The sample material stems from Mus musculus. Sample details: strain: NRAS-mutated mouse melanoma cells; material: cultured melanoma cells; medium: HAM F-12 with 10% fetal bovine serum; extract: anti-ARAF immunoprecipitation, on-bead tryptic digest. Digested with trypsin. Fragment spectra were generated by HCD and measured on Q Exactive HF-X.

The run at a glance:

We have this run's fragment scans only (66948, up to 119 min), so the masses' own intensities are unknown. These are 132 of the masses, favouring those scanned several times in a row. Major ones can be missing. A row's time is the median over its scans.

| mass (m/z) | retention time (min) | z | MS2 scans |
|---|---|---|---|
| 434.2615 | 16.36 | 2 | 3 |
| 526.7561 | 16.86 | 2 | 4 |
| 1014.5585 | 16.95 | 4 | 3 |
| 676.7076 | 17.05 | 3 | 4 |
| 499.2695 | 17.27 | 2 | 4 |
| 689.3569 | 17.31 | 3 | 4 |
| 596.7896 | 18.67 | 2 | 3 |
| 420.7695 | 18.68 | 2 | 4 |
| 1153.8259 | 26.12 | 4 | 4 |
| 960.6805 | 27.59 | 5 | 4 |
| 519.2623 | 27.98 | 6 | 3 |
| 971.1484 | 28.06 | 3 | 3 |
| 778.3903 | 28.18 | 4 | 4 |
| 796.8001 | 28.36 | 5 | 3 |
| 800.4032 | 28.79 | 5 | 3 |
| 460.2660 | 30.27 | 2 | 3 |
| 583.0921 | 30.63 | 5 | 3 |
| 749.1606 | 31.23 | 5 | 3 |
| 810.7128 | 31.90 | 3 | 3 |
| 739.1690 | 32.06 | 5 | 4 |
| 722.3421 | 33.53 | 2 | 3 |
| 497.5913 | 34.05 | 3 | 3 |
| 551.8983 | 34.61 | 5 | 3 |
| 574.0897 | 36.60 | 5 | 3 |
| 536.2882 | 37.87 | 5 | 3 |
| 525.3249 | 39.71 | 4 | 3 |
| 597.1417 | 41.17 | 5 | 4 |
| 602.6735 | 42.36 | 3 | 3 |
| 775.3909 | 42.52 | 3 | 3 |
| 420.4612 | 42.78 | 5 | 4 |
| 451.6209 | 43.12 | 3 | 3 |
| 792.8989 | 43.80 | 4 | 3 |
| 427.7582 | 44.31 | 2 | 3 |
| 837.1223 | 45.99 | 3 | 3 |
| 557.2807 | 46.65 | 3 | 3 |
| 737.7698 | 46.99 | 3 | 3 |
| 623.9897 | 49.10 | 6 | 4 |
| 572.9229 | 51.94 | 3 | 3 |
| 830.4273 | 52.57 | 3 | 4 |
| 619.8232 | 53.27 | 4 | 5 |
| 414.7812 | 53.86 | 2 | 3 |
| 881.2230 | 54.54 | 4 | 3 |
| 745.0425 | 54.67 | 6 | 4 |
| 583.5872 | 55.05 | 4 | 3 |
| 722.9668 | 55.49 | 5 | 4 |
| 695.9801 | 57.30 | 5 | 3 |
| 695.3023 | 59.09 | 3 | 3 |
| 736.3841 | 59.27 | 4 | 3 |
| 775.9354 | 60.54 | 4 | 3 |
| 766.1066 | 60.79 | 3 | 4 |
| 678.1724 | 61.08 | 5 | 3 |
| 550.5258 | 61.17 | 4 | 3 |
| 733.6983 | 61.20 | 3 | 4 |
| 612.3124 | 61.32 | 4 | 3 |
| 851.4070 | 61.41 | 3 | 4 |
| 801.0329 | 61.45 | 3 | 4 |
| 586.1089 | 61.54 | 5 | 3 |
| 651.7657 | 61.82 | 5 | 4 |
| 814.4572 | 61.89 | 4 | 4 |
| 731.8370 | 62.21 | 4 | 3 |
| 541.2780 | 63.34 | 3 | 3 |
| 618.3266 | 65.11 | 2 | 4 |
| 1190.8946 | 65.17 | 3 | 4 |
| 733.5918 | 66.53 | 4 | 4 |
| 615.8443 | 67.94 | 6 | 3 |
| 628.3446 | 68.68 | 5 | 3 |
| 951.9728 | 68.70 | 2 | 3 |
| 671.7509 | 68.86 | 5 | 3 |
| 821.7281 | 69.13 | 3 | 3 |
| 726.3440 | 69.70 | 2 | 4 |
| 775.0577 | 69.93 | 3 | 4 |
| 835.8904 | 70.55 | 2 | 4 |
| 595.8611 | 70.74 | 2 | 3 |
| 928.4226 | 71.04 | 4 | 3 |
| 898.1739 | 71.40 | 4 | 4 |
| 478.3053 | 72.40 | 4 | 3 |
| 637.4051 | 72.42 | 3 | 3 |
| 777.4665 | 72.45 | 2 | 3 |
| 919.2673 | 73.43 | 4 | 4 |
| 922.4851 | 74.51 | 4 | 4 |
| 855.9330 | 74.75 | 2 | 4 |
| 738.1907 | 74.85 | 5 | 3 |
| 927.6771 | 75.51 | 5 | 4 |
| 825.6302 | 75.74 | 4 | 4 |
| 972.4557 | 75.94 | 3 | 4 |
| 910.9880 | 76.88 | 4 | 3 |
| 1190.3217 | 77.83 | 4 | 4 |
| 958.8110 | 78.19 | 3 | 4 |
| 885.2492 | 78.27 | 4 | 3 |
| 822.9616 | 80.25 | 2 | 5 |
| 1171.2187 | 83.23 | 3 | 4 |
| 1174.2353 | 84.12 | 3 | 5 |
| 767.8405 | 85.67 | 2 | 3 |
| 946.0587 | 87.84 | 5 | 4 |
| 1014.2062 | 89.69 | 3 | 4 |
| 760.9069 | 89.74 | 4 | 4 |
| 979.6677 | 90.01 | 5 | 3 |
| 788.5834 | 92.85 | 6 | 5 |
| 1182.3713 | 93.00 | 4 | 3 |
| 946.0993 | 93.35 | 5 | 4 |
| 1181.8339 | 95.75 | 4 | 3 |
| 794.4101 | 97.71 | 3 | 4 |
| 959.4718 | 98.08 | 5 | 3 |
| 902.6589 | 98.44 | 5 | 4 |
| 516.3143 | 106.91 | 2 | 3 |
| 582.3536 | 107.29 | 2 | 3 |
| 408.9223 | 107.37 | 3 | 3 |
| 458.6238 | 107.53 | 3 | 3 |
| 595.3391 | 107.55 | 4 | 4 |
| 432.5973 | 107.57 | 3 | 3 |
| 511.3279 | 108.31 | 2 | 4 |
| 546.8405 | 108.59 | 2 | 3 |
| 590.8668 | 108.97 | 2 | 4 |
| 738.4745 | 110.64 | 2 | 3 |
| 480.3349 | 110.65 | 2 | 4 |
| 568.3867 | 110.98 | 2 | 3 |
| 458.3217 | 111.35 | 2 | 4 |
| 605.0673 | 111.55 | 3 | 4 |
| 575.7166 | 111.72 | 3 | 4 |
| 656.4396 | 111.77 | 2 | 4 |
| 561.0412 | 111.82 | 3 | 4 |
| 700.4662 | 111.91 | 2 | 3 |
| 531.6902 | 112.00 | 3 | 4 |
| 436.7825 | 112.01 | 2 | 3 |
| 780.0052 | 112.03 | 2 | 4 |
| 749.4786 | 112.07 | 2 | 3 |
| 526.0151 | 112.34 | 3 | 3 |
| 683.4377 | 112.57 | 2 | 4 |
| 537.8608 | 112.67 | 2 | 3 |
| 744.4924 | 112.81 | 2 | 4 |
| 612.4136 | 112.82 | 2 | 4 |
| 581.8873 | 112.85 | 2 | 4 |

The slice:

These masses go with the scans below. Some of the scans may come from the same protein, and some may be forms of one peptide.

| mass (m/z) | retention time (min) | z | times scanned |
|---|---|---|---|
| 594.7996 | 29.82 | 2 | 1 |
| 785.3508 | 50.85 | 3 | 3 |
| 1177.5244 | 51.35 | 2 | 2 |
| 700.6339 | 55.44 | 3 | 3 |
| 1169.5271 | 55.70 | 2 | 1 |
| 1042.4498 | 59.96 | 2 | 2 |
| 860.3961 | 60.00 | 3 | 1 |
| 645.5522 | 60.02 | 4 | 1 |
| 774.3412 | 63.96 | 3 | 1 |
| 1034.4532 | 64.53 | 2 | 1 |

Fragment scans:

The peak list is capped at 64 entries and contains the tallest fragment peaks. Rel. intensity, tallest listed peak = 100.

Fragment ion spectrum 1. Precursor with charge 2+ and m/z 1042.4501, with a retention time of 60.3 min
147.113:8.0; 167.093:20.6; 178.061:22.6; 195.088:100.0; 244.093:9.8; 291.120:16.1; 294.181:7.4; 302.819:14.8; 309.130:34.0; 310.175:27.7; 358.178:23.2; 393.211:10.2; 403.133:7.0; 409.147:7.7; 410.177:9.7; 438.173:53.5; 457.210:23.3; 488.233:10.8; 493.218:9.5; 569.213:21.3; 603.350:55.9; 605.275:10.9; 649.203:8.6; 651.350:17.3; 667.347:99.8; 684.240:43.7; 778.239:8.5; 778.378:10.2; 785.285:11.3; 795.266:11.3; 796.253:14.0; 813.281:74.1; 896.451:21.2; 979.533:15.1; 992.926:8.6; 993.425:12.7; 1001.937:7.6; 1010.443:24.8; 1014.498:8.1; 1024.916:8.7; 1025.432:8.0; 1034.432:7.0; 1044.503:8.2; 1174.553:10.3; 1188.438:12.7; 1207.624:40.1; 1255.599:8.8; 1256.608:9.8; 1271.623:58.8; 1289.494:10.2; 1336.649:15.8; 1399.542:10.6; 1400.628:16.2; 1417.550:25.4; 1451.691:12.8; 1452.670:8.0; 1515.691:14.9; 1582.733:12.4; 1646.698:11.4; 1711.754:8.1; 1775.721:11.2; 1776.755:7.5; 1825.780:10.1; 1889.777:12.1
Suggested sequence: GHNEMDEPMFTQPLM[+15.9949]YK
Chance of being right: 99%
Protein: 2-oxoglutarate dehydrogenase complex component E1 (Ogdh, Q60597)
Assignments:
m/z 195.088: b2
m/z 667.347: y5
m/z 813.281: b7
m/z 1271.623: y10
m/z 603.350: y5-CH4SO
m/z 438.173: b4
m/z 684.240: b6
m/z 309.130: b3
m/z 310.175: y2
m/z 1417.550: b12
m/z 1010.443: prec-CH4SO²⁺
m/z 457.210: y3
m/z 358.178: int. PLM[+15.9949]
m/z 569.213: b5
m/z 896.451: y7
m/z 167.093: a2
m/z 291.120: b3-H2O
m/z 1336.649: y11-CH4SO
m/z 1515.691: y12
m/z 796.253: b7-NH3
m/z 1451.691: y12-CH4SO
m/z 1188.438: b10
m/z 1582.733: y13-CH4SO
m/z 795.266: b7-H2O
m/z 785.285: a7
m/z 605.275: int. PMFTQ
m/z 1399.542: b12-H2O
m/z 1174.553: y9
m/z 393.211: y3-CH4SO
m/z 778.378: y6-NH3
m/z 1289.494: b11
m/z 244.093: int. NE
m/z 410.177: a4
m/z 147.113: y1

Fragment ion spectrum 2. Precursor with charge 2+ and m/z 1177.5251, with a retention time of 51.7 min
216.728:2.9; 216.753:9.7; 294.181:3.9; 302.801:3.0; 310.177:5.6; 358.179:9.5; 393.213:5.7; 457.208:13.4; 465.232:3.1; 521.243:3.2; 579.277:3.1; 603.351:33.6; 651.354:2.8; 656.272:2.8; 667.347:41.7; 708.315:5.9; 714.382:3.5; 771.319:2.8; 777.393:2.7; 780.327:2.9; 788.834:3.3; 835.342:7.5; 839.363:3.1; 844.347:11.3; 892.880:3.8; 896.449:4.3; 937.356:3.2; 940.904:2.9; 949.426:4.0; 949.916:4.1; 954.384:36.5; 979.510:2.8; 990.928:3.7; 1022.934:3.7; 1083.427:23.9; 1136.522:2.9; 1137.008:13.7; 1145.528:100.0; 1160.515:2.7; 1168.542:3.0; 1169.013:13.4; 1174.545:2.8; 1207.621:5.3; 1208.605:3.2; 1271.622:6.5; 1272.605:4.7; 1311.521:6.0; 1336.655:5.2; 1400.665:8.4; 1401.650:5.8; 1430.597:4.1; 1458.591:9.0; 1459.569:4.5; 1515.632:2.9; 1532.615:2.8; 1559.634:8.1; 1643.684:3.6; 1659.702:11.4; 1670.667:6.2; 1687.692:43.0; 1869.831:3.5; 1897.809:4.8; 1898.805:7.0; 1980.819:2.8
Against scan 1, the neutral mass is about 270.15 Da heavier. Shared peaks include scan 1's y2, y3, y5, y7, y9 and y10. Shifted by that mass: scan 1's b2 to 465.232 (b4 here), b3 to 579.277 (b5 here), b4 to 708.315 (b6 here), b5 to 839.363 (b7 here), b6 to 954.384 (b8 here).
Suggested sequence: RNGHNEMDEPMFTQPLM[+15.9949]YK
Chance of being right: 99%
Protein: 2-oxoglutarate dehydrogenase complex component E1 (Ogdh, Q60597)
Assignments:
m/z 1145.528: prec-CH4SO²⁺
m/z 1687.692: b14
m/z 667.347: y5
m/z 954.384: b8
m/z 603.351: y5-CH4SO
m/z 1083.427: b9
m/z 1169.013: prec-NH3²⁺
m/z 457.208: y3
m/z 1659.702: a14
m/z 844.347: b14²⁺
m/z 358.179: int. PLM[+15.9949]
m/z 1458.591: b12
m/z 1400.665: y11
m/z 1559.634: b13
m/z 835.342: b14-H2O²⁺
m/z 1898.805: b16 13C
m/z 1271.622: y10
m/z 1670.667: b14-NH3
m/z 1311.521: b11
m/z 708.315: b6
m/z 393.213: y3-CH4SO
m/z 310.177: y2
m/z 1207.621: y10-CH4SO
m/z 1336.655: y11-CH4SO
m/z 1897.809: b16
m/z 896.449: y7
m/z 1430.597: a12
m/z 949.426: b16²⁺
m/z 892.880: b15²⁺
m/z 1022.934: b17²⁺
m/z 1869.831: a16
m/z 937.356: b8-NH3
m/z 521.243: int. PLM[+15.9949]Y
m/z 465.232: b4
m/z 579.277: b5
m/z 839.363: b7
m/z 940.904: b16-NH3²⁺
m/z 780.327: b13²⁺
m/z 1174.545: y9
m/z 656.272: b11²⁺
m/z 771.319: b13-H2O²⁺

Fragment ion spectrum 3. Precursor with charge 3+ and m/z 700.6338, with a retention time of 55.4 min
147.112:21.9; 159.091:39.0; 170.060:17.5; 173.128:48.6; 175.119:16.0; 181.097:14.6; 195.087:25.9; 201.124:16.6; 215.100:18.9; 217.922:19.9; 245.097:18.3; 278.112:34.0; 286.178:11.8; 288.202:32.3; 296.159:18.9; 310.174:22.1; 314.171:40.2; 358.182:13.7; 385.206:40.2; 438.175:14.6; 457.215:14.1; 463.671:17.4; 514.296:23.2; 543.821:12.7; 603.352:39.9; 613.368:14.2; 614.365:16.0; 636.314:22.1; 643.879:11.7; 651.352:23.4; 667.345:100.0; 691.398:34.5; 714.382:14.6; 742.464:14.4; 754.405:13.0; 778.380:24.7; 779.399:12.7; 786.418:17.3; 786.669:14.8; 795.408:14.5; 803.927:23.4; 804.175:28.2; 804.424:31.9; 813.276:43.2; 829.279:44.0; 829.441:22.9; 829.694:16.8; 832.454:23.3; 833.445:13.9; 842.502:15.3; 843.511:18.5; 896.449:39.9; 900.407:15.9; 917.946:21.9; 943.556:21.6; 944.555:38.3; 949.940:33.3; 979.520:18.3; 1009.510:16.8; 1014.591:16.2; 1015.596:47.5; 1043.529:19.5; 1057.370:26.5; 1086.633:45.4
Compared with scan 1, the neutral mass is about 15.99 Da heavier. Shared peaks include scan 1's b2, b4, y1, y2, y3, y5 and y7. Moved by the same mass: scan 1's b7 to 829.279.
Suggested sequence: GHNEM[+15.9949]DEPMFTQPLM[+15.9949]YK
Chance of being right: 98%
Protein: 2-oxoglutarate dehydrogenase complex component E1 (Ogdh, Q60597)
Assignments:
m/z 667.345: y5
m/z 829.279: b7
m/z 896.449: y7
m/z 603.352: y5-CH4SO
m/z 1057.370: b9
m/z 195.087: b2
m/z 778.380: y6-NH3
m/z 832.454: y7-CH4SO
m/z 636.314: y10²⁺
m/z 310.174: y2
m/z 147.112: y1
m/z 1043.529: y8
m/z 979.520: y8-CH4SO
m/z 463.671: b8²⁺
m/z 438.175: b4
m/z 795.408: y6
m/z 457.215: y3
m/z 358.182: int. PLM[+15.9949]

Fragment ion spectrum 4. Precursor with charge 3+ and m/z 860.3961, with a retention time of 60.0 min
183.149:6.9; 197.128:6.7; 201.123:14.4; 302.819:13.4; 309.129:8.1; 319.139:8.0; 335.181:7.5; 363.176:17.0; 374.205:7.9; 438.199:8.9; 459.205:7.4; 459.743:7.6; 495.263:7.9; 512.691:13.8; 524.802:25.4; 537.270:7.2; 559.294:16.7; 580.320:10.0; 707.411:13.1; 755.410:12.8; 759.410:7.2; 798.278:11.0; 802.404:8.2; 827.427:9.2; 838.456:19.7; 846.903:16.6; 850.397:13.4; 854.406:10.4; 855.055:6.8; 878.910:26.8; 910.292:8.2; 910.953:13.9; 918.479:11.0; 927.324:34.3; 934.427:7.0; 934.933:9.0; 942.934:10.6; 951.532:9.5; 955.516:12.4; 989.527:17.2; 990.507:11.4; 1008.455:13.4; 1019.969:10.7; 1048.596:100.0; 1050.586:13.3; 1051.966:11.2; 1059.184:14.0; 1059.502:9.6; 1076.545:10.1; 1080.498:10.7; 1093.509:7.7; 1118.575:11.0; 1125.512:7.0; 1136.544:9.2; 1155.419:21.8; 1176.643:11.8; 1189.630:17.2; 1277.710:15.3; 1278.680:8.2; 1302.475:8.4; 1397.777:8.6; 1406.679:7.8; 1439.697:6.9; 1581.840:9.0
Suggested sequence: NGHNEMDEPMFTQPLMYKQIR
Chance of being right: 99%
Protein: 2-oxoglutarate dehydrogenase complex component E1 (Ogdh, Q60597)
Assignments:
m/z 1048.596: y8
m/z 927.324: b8
m/z 524.802: y8²⁺
m/z 1155.419: b10
m/z 838.456: y6
m/z 1277.710: y10
m/z 512.691: b9²⁺
m/z 707.411: y5
m/z 1176.643: y9
m/z 798.278: b7
m/z 854.406: prec-H2O³⁺
m/z 580.320: y9-NH3²⁺
m/z 951.532: y7
m/z 1302.475: b11
m/z 910.292: b8-NH3
m/z 309.129: b3
Looks chimeric with: TVPGAHPVPVYAFSMQGPTYREEASQTVGSM[+15.9949]K [z=4] - b2 201.123, y4 438.199, y5 537.270, b8 759.410, b12 1189.630

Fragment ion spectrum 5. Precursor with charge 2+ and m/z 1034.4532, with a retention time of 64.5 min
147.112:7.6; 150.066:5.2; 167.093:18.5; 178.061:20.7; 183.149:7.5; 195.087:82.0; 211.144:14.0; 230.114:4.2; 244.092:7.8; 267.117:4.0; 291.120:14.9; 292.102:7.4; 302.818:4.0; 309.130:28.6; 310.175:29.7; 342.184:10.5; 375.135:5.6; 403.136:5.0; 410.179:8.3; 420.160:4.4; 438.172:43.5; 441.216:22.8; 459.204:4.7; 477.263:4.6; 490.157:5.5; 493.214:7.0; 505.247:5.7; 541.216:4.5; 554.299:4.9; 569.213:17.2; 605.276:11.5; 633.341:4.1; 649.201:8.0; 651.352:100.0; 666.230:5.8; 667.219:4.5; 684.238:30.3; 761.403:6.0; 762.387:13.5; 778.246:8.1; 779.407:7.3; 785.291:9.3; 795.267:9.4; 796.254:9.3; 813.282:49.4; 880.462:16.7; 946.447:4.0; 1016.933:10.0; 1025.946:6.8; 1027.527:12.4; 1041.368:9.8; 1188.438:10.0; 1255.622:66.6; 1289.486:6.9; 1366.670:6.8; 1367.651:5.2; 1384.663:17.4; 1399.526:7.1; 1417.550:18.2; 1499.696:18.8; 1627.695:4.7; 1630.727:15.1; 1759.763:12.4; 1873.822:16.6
Against scan 1, the neutral mass is about 15.99 Da lighter. Recurring here: that scan's b5, b6, b7, b10, b11, b12, y1 and y2. Shifted by that mass: that scan's y3 to 441.216, y5 to 651.352, y7 to 880.462, y10 to 1255.622, y12 to 1499.696.
Suggested sequence: GHNEMDEPMFTQPLMYK
Chance of being right: 99%
Protein: 2-oxoglutarate dehydrogenase complex component E1 (Ogdh, Q60597)
Assignments:
m/z 651.352: y5
m/z 195.087: b2
m/z 1255.622: y10
m/z 813.282: b7
m/z 438.172: b4
m/z 684.238: b6
m/z 310.175: y2
m/z 309.130: b3
m/z 441.216: y3
m/z 1499.696: y12
m/z 167.093: a2
m/z 1417.550: b12
m/z 1384.663: y11
m/z 569.213: b5
m/z 880.462: y7
m/z 1873.822: y15
m/z 1630.727: y13
m/z 291.120: b3-H2O
m/z 211.144: int. PL
m/z 762.387: y6-NH3
m/z 1027.527: y8
m/z 1759.763: y14
m/z 605.276: int. PMFTQ
m/z 342.184: int. PLM
m/z 1188.438: b10
m/z 1041.368: b9
m/z 795.267: b7-H2O
m/z 785.291: a7
m/z 796.254: b7-NH3
m/z 410.179: a4
m/z 244.092: int. NE
m/z 147.112: y1
m/z 183.149: int. PL-CO
m/z 292.102: b3-NH3
m/z 779.407: y6
m/z 1399.526: b12-H2O
m/z 1289.486: b11
m/z 1025.946: prec-NH3²⁺
m/z 666.230: b6-H2O
m/z 505.247: int. PLMY
m/z 375.135: int. NEM
m/z 490.157: int. NEMD
m/z 1367.651: y11-NH3
m/z 554.299: y4
m/z 1627.695: b14
m/z 541.216: a5
m/z 667.219: b6-NH3
m/z 420.160: b4-H2O
m/z 230.114: int. TQ

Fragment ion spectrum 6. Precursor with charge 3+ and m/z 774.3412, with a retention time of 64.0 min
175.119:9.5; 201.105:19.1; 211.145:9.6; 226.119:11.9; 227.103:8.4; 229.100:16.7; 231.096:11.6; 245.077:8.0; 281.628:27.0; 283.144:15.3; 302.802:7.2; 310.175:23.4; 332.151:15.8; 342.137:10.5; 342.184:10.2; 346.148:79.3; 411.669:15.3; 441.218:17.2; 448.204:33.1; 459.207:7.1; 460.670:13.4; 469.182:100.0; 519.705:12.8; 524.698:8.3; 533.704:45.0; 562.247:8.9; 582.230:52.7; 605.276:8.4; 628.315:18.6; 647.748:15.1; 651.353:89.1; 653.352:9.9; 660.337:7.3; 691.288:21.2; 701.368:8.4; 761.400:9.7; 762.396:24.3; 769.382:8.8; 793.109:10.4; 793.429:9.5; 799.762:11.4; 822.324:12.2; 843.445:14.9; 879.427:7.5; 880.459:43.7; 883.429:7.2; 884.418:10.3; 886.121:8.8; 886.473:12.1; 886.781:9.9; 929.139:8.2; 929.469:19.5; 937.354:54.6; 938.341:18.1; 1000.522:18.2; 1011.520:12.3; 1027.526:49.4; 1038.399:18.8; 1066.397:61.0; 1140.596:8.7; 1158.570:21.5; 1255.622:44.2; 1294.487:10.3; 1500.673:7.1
Compared with scan 5, this peptide measures about 253.11 Da heavier. The peaks in common include scan 5's y2, y3, y5, y7, y8 and y10. Moved by the same mass: scan 5's b2 to 448.204 (b4 here), b3 to 562.247 (b5 here), b4 to 691.288 (b6 here), b5 to 822.324 (b7 here), b6 to 937.354 (b8 here).
Suggested sequence: RN[-17.0265]GHNEMDEPMFTQPLMYK
Chance of being right: 65%
Lower-ranked matches: RNGHN[-17.0265]EMDEPMFTQPLMYK, probability 5%
Protein: 2-oxoglutarate dehydrogenase complex component E1 (Ogdh, Q60597), if the peptide is right
Assignments, taking the likeliest candidate:
m/z 469.182: b8²⁺
m/z 651.353: y5
m/z 346.148: b6²⁺
m/z 1066.397: b9
m/z 937.354: b8
m/z 582.230: b10²⁺
m/z 1027.526: y8
m/z 533.704: b9²⁺
m/z 1255.622: y10
m/z 880.459: y7
m/z 448.204: b4
m/z 281.628: b5²⁺
m/z 310.175: y2
m/z 1158.570: y9
m/z 691.288: b6
m/z 201.105: int. PM-CO
m/z 1038.399: a9
m/z 628.315: y10²⁺
m/z 441.218: y3
m/z 229.100: int. PM
m/z 411.669: b7²⁺
m/z 647.748: b11²⁺
m/z 460.670: b8-NH3²⁺
m/z 822.324: b7
m/z 226.119: int. QP
m/z 1294.487: b11
m/z 342.184: int. PLM
m/z 211.145: int. PL
m/z 562.247: b5
m/z 227.103: int. EP
m/z 605.276: int. PMFTQ
m/z 524.698: b9-H2O²⁺
m/z 245.077: int. DE

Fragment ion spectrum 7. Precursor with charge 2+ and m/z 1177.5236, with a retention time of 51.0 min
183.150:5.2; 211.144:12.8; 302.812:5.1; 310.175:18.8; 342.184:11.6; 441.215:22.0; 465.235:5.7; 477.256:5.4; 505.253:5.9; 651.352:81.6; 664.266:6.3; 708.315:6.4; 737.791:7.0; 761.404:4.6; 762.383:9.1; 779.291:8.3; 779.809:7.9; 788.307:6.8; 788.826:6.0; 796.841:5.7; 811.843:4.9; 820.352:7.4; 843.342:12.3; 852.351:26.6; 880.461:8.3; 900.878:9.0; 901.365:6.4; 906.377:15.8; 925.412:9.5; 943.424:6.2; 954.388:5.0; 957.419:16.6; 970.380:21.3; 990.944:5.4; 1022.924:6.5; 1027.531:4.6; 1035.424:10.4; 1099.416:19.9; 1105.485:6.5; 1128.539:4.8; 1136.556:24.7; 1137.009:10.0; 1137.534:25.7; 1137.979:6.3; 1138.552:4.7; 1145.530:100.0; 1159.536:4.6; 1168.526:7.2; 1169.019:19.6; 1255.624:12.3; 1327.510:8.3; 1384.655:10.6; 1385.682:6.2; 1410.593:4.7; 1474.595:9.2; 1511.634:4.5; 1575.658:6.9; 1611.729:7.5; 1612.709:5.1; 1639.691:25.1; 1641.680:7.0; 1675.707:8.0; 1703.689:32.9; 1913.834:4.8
Same precursor as scan 2. A modification may sit on another residue here, which would move the fragments between the two sites. The peaks in common include scan 2's b4, b6, b17²⁺ and y2.
Suggested sequence: RNGHNEM[+15.9949]DEPMFTQPLMYK
Chance of being right: 99%
Protein: 2-oxoglutarate dehydrogenase complex component E1 (Ogdh, Q60597)
Assignments:
m/z 1145.530: prec-CH4SO²⁺
m/z 651.352: y5
m/z 1703.689: b14
m/z 852.351: b14²⁺
m/z 1639.691: b14-CH4SO
m/z 441.215: y3
m/z 970.380: b8
m/z 1099.416: b9
m/z 1169.019: prec-NH3²⁺
m/z 310.175: y2
m/z 957.419: b16²⁺
m/z 906.377: b8-CH4SO
m/z 211.144: int. PL
m/z 1255.624: y10
m/z 843.342: b14-H2O²⁺
m/z 342.184: int. PLM
m/z 1384.655: y11
m/z 1035.424: b9-CH4SO
m/z 1474.595: b12
m/z 762.383: y6-NH3
m/z 900.878: b15²⁺
m/z 880.461: y7
m/z 1327.510: b11
m/z 1675.707: a14
m/z 779.809: b13-NH3²⁺
m/z 1168.526: prec-H2O²⁺
m/z 737.791: b12²⁺
m/z 1575.658: b13
m/z 788.307: b13²⁺
m/z 1022.924: b17²⁺
m/z 708.315: b6
m/z 664.266: b11²⁺
m/z 465.235: b4
m/z 183.150: int. PL-CO
m/z 1913.834: b16
m/z 1410.593: b12-CH4SO
m/z 1027.531: y8
m/z 1511.634: b13-CH4SO

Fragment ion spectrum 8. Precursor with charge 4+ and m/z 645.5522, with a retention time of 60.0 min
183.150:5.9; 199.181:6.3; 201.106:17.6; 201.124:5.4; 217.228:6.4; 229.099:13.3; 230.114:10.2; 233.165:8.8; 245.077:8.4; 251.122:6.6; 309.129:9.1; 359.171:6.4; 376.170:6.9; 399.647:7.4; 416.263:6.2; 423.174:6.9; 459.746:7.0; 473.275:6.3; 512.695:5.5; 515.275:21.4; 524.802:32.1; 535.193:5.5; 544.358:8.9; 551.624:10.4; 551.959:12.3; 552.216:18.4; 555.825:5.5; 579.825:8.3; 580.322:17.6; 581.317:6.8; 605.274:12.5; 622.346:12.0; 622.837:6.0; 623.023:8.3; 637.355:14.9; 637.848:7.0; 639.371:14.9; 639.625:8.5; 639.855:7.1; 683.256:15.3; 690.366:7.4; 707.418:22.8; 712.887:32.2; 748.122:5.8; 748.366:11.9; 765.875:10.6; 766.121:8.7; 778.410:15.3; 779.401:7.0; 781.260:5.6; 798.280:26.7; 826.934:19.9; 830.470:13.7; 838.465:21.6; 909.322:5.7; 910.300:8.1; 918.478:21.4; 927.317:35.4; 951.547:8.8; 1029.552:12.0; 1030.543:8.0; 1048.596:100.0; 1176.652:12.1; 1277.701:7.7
Same neutral mass as scan 4, in a different charge state and at about the same time. Shared peaks include that scan's b9²⁺, y5, y6, y7, y8, y8²⁺, y9 and y10.
Suggested sequence: NGHNEMDEPMFTQPLMYKQIR
Chance of being right: 99%
Protein: 2-oxoglutarate dehydrogenase complex component E1 (Ogdh, Q60597)
Assignments:
m/z 1048.596: y8
m/z 927.317: b8
m/z 712.887: y11²⁺
m/z 524.802: y8²⁺
m/z 798.280: b7
m/z 707.418: y5
m/z 838.465: y6
m/z 826.934: y13²⁺
m/z 552.216: b5
m/z 580.322: y9-NH3²⁺
m/z 201.106: int. PM-CO
m/z 683.256: b6
m/z 778.410: y12²⁺
m/z 229.099: int. PM
m/z 605.274: int. PMFTQ
m/z 551.959: y13³⁺ 13C
m/z 1176.652: y9
m/z 551.624: y13³⁺
m/z 230.114: int. TQ
m/z 309.129: b3
m/z 544.358: y4
m/z 951.547: y7
m/z 245.077: int. DE
m/z 910.300: b8-NH3
m/z 1277.701: y10
m/z 399.647: b7²⁺
m/z 423.174: b4
m/z 376.170: int. PMF
m/z 416.263: y3
m/z 909.322: b8-H2O
m/z 781.260: b7-NH3
m/z 535.193: b5-NH3
m/z 512.695: b9²⁺

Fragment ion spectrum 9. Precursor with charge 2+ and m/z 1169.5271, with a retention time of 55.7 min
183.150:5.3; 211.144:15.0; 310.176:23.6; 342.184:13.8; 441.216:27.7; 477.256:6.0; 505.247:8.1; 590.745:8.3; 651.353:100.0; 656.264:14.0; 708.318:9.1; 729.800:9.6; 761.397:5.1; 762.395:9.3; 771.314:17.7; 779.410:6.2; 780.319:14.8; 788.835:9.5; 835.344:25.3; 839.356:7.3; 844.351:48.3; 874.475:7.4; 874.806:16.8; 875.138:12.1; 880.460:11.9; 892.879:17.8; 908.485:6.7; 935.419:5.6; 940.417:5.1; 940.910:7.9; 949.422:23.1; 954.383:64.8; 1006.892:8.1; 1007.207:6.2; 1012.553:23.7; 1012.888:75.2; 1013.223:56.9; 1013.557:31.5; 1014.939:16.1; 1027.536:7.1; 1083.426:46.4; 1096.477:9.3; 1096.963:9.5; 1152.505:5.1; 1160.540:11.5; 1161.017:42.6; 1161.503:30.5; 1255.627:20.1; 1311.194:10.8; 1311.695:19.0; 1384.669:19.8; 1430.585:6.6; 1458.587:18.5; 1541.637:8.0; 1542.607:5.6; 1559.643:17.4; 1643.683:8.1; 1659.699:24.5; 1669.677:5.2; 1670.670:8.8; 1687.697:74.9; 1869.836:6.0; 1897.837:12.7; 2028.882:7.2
Against scan 7, this peptide measures about 15.99 Da lighter. Recurring here: that scan's b6, y2, y3, y5, y7, y8, y10 and y11. Moved by the same mass, divided by the ion's charge: scan 7's b8 to 954.383, b9 to 1083.426, b11²⁺ to 656.264, b12 to 1458.587, b12²⁺ to 729.800.
Suggested sequence: RNGHNEMDEPMFTQPLMYK
Chance of being right: 99%
Protein: 2-oxoglutarate dehydrogenase complex component E1 (Ogdh, Q60597)
Assignments:
m/z 651.353: y5
m/z 1687.697: b14
m/z 954.383: b8
m/z 844.351: b14²⁺
m/z 1083.426: b9
m/z 1161.017: prec-NH3²⁺
m/z 441.216: y3
m/z 835.344: b14-H2O²⁺
m/z 1659.699: a14
m/z 310.176: y2
m/z 949.422: b16²⁺
m/z 1255.627: y10
m/z 1384.669: y11
m/z 1458.587: b12
m/z 892.879: b15²⁺
m/z 771.314: b13-H2O²⁺
m/z 1559.643: b13
m/z 1014.939: b17²⁺
m/z 211.144: int. PL
m/z 780.319: b13²⁺
m/z 656.264: b11²⁺
m/z 342.184: int. PLM
m/z 1897.837: b16
m/z 880.460: y7
m/z 729.800: b12²⁺
m/z 762.395: y6-NH3
m/z 1096.477: b18²⁺
m/z 708.318: b6
m/z 1670.670: b14-NH3
m/z 590.745: b10²⁺
m/z 505.247: int. PLMY
m/z 1541.637: b13-H2O
m/z 940.910: b16-NH3²⁺
m/z 839.356: b7
m/z 2028.882: b17
m/z 1027.536: y8
m/z 779.410: y6
m/z 1869.836: a16
m/z 1542.607: b13-NH3
m/z 183.150: int. PL-CO
m/z 1669.677: b14-H2O
m/z 940.417: b16-H2O²⁺

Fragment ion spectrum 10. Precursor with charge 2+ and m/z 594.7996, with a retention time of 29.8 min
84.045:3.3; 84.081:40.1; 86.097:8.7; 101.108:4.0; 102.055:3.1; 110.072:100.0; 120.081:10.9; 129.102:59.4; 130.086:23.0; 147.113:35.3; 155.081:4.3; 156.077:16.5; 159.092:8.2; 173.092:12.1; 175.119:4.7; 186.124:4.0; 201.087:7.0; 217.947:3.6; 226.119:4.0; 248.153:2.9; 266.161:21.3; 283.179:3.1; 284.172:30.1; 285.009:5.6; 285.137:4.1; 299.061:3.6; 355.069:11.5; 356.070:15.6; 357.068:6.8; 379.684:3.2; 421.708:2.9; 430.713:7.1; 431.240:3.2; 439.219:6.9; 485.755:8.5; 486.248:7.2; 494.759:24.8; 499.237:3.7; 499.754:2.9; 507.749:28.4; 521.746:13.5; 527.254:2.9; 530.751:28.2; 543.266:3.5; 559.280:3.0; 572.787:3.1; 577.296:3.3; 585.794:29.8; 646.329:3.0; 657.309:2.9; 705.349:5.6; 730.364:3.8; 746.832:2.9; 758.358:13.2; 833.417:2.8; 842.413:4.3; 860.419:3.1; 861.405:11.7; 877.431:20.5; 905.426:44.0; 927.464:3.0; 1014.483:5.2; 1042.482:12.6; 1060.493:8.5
Suggested sequence: AEWRNTFHK
Chance of being right: 99%
Protein: 2-oxoglutarate dehydrogenase complex component E1 (Ogdh, Q60597)
Assignments:
m/z 110.072: Imm-H
m/z 129.102: y1-H2O
m/z 905.426: b7
m/z 84.081: Imm-K-NH3
m/z 147.113: y1
m/z 284.172: y2
m/z 585.794: prec-H2O²⁺
m/z 494.759: y7²⁺
m/z 130.086: y1-NH3
m/z 266.161: y2-H2O
m/z 877.431: a7
m/z 521.746: b8²⁺
m/z 758.358: b6
m/z 1042.482: b8
m/z 173.092: a2
m/z 120.081: Imm-F
m/z 485.755: y7-H2O²⁺
m/z 159.092: Imm-W
m/z 486.248: y7-NH3²⁺
m/z 201.087: b2
m/z 1014.483: a8
m/z 285.137: int. FH
m/z 101.108: Imm-K
m/z 730.364: a6
m/z 543.266: b4
m/z 84.045: Imm-E-H2O
m/z 379.684: b6²⁺
m/z 431.240: y3
m/z 102.055: Imm-E
m/z 646.329: y5
m/z 559.280: y8²⁺
m/z 657.309: b5

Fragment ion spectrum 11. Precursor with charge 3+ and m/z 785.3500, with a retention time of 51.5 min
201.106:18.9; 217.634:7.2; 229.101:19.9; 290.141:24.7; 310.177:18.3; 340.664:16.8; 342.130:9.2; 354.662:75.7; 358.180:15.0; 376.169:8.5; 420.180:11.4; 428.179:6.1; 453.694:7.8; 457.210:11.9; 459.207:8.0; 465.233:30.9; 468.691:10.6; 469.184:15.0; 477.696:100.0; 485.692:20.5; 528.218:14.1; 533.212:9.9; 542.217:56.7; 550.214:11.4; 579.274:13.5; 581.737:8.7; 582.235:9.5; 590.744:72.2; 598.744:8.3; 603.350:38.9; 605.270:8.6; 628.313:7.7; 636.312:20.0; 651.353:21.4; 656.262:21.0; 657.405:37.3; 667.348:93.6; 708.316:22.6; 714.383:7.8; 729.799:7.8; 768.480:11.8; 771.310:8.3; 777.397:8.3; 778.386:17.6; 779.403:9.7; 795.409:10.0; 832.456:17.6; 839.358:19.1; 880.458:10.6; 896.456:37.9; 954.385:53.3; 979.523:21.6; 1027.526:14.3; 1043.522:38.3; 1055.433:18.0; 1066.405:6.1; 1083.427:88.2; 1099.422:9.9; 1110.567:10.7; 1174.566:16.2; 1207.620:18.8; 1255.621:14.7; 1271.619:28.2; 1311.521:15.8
The same neutral mass as scan 7, in a different charge state. A modification may sit on another residue here, which would move the fragments between the two sites. The peaks in common include scan 7's b4, b6 and y2.
Suggested sequence: RNGHNEMDEPMFTQPLM[+15.9949]YK
Chance of being right: 99%
Protein: 2-oxoglutarate dehydrogenase complex component E1 (Ogdh, Q60597)
Assignments:
m/z 477.696: b8²⁺
m/z 667.348: y5
m/z 1083.427: b9
m/z 354.662: b6²⁺
m/z 590.744: b10²⁺
m/z 542.217: b9²⁺
m/z 954.385: b8
m/z 603.350: y5-CH4SO
m/z 1043.522: y8
m/z 896.456: y7
m/z 465.233: b4
m/z 1271.619: y10
m/z 290.141: b5²⁺
m/z 708.316: b6
m/z 979.523: y8-CH4SO
m/z 656.262: b11²⁺
m/z 636.312: y10²⁺
m/z 229.101: int. PM
m/z 839.358: b7
m/z 201.106: int. PM-CO
m/z 1207.620: y10-CH4SO
m/z 310.177: y2
m/z 1055.433: a9
m/z 778.386: y6-NH3
m/z 832.456: y7-CH4SO
m/z 1174.566: y9
m/z 1311.521: b11
m/z 469.184: b8-NH3²⁺
m/z 358.180: int. PLM[+15.9949]
m/z 579.274: b5
m/z 457.210: y3
m/z 420.180: b7²⁺
m/z 1110.567: y9-CH4SO
m/z 468.691: b8-H2O²⁺
m/z 795.409: y6
m/z 533.212: b9-H2O²⁺
m/z 582.235: b10-NH3²⁺
m/z 342.130: int. DEP
m/z 581.737: b10-H2O²⁺
m/z 376.169: int. PMF
m/z 771.310: b13-H2O²⁺
m/z 729.799: b12²⁺
m/z 1066.405: b9-NH3

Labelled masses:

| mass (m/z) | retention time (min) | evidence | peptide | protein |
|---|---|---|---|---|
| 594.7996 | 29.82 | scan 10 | AEWRNTFHK | Ogdh |
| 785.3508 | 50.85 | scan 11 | RNGHNEMDEPMFTQPLM[+15.9949]YK | Ogdh |
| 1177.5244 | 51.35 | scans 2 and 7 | RNGHNEMDEPMFTQPLM[+15.9949]YK | Ogdh |
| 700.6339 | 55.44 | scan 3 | GHNEM[+15.9949]DEPMFTQPLM[+15.9949]YK | Ogdh |
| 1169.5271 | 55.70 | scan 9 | RNGHNEMDEPMFTQPLMYK | Ogdh |
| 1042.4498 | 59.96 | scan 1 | GHNEMDEPMFTQPLM[+15.9949]YK | Ogdh |
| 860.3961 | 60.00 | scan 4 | NGHNEMDEPMFTQPLMYKQIR | Ogdh |
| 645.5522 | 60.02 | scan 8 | NGHNEMDEPMFTQPLMYKQIR | Ogdh |
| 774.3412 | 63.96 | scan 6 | RN[-17.0265]GHNEMDEPMFTQPLMYK (uncertain) | Ogdh, if the peptide is right |
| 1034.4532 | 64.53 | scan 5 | GHNEMDEPMFTQPLMYK | Ogdh |

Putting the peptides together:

- Scans 1, 2, 3, 4, 5, 7, 8, 9, 10 and 11: 4 peptides of 2-oxoglutarate dehydrogenase complex component E1 (Ogdh, Q60597). These scans cover residues 491-499 and 510-531 of its 1023 residues. Scan 6 may belong here too.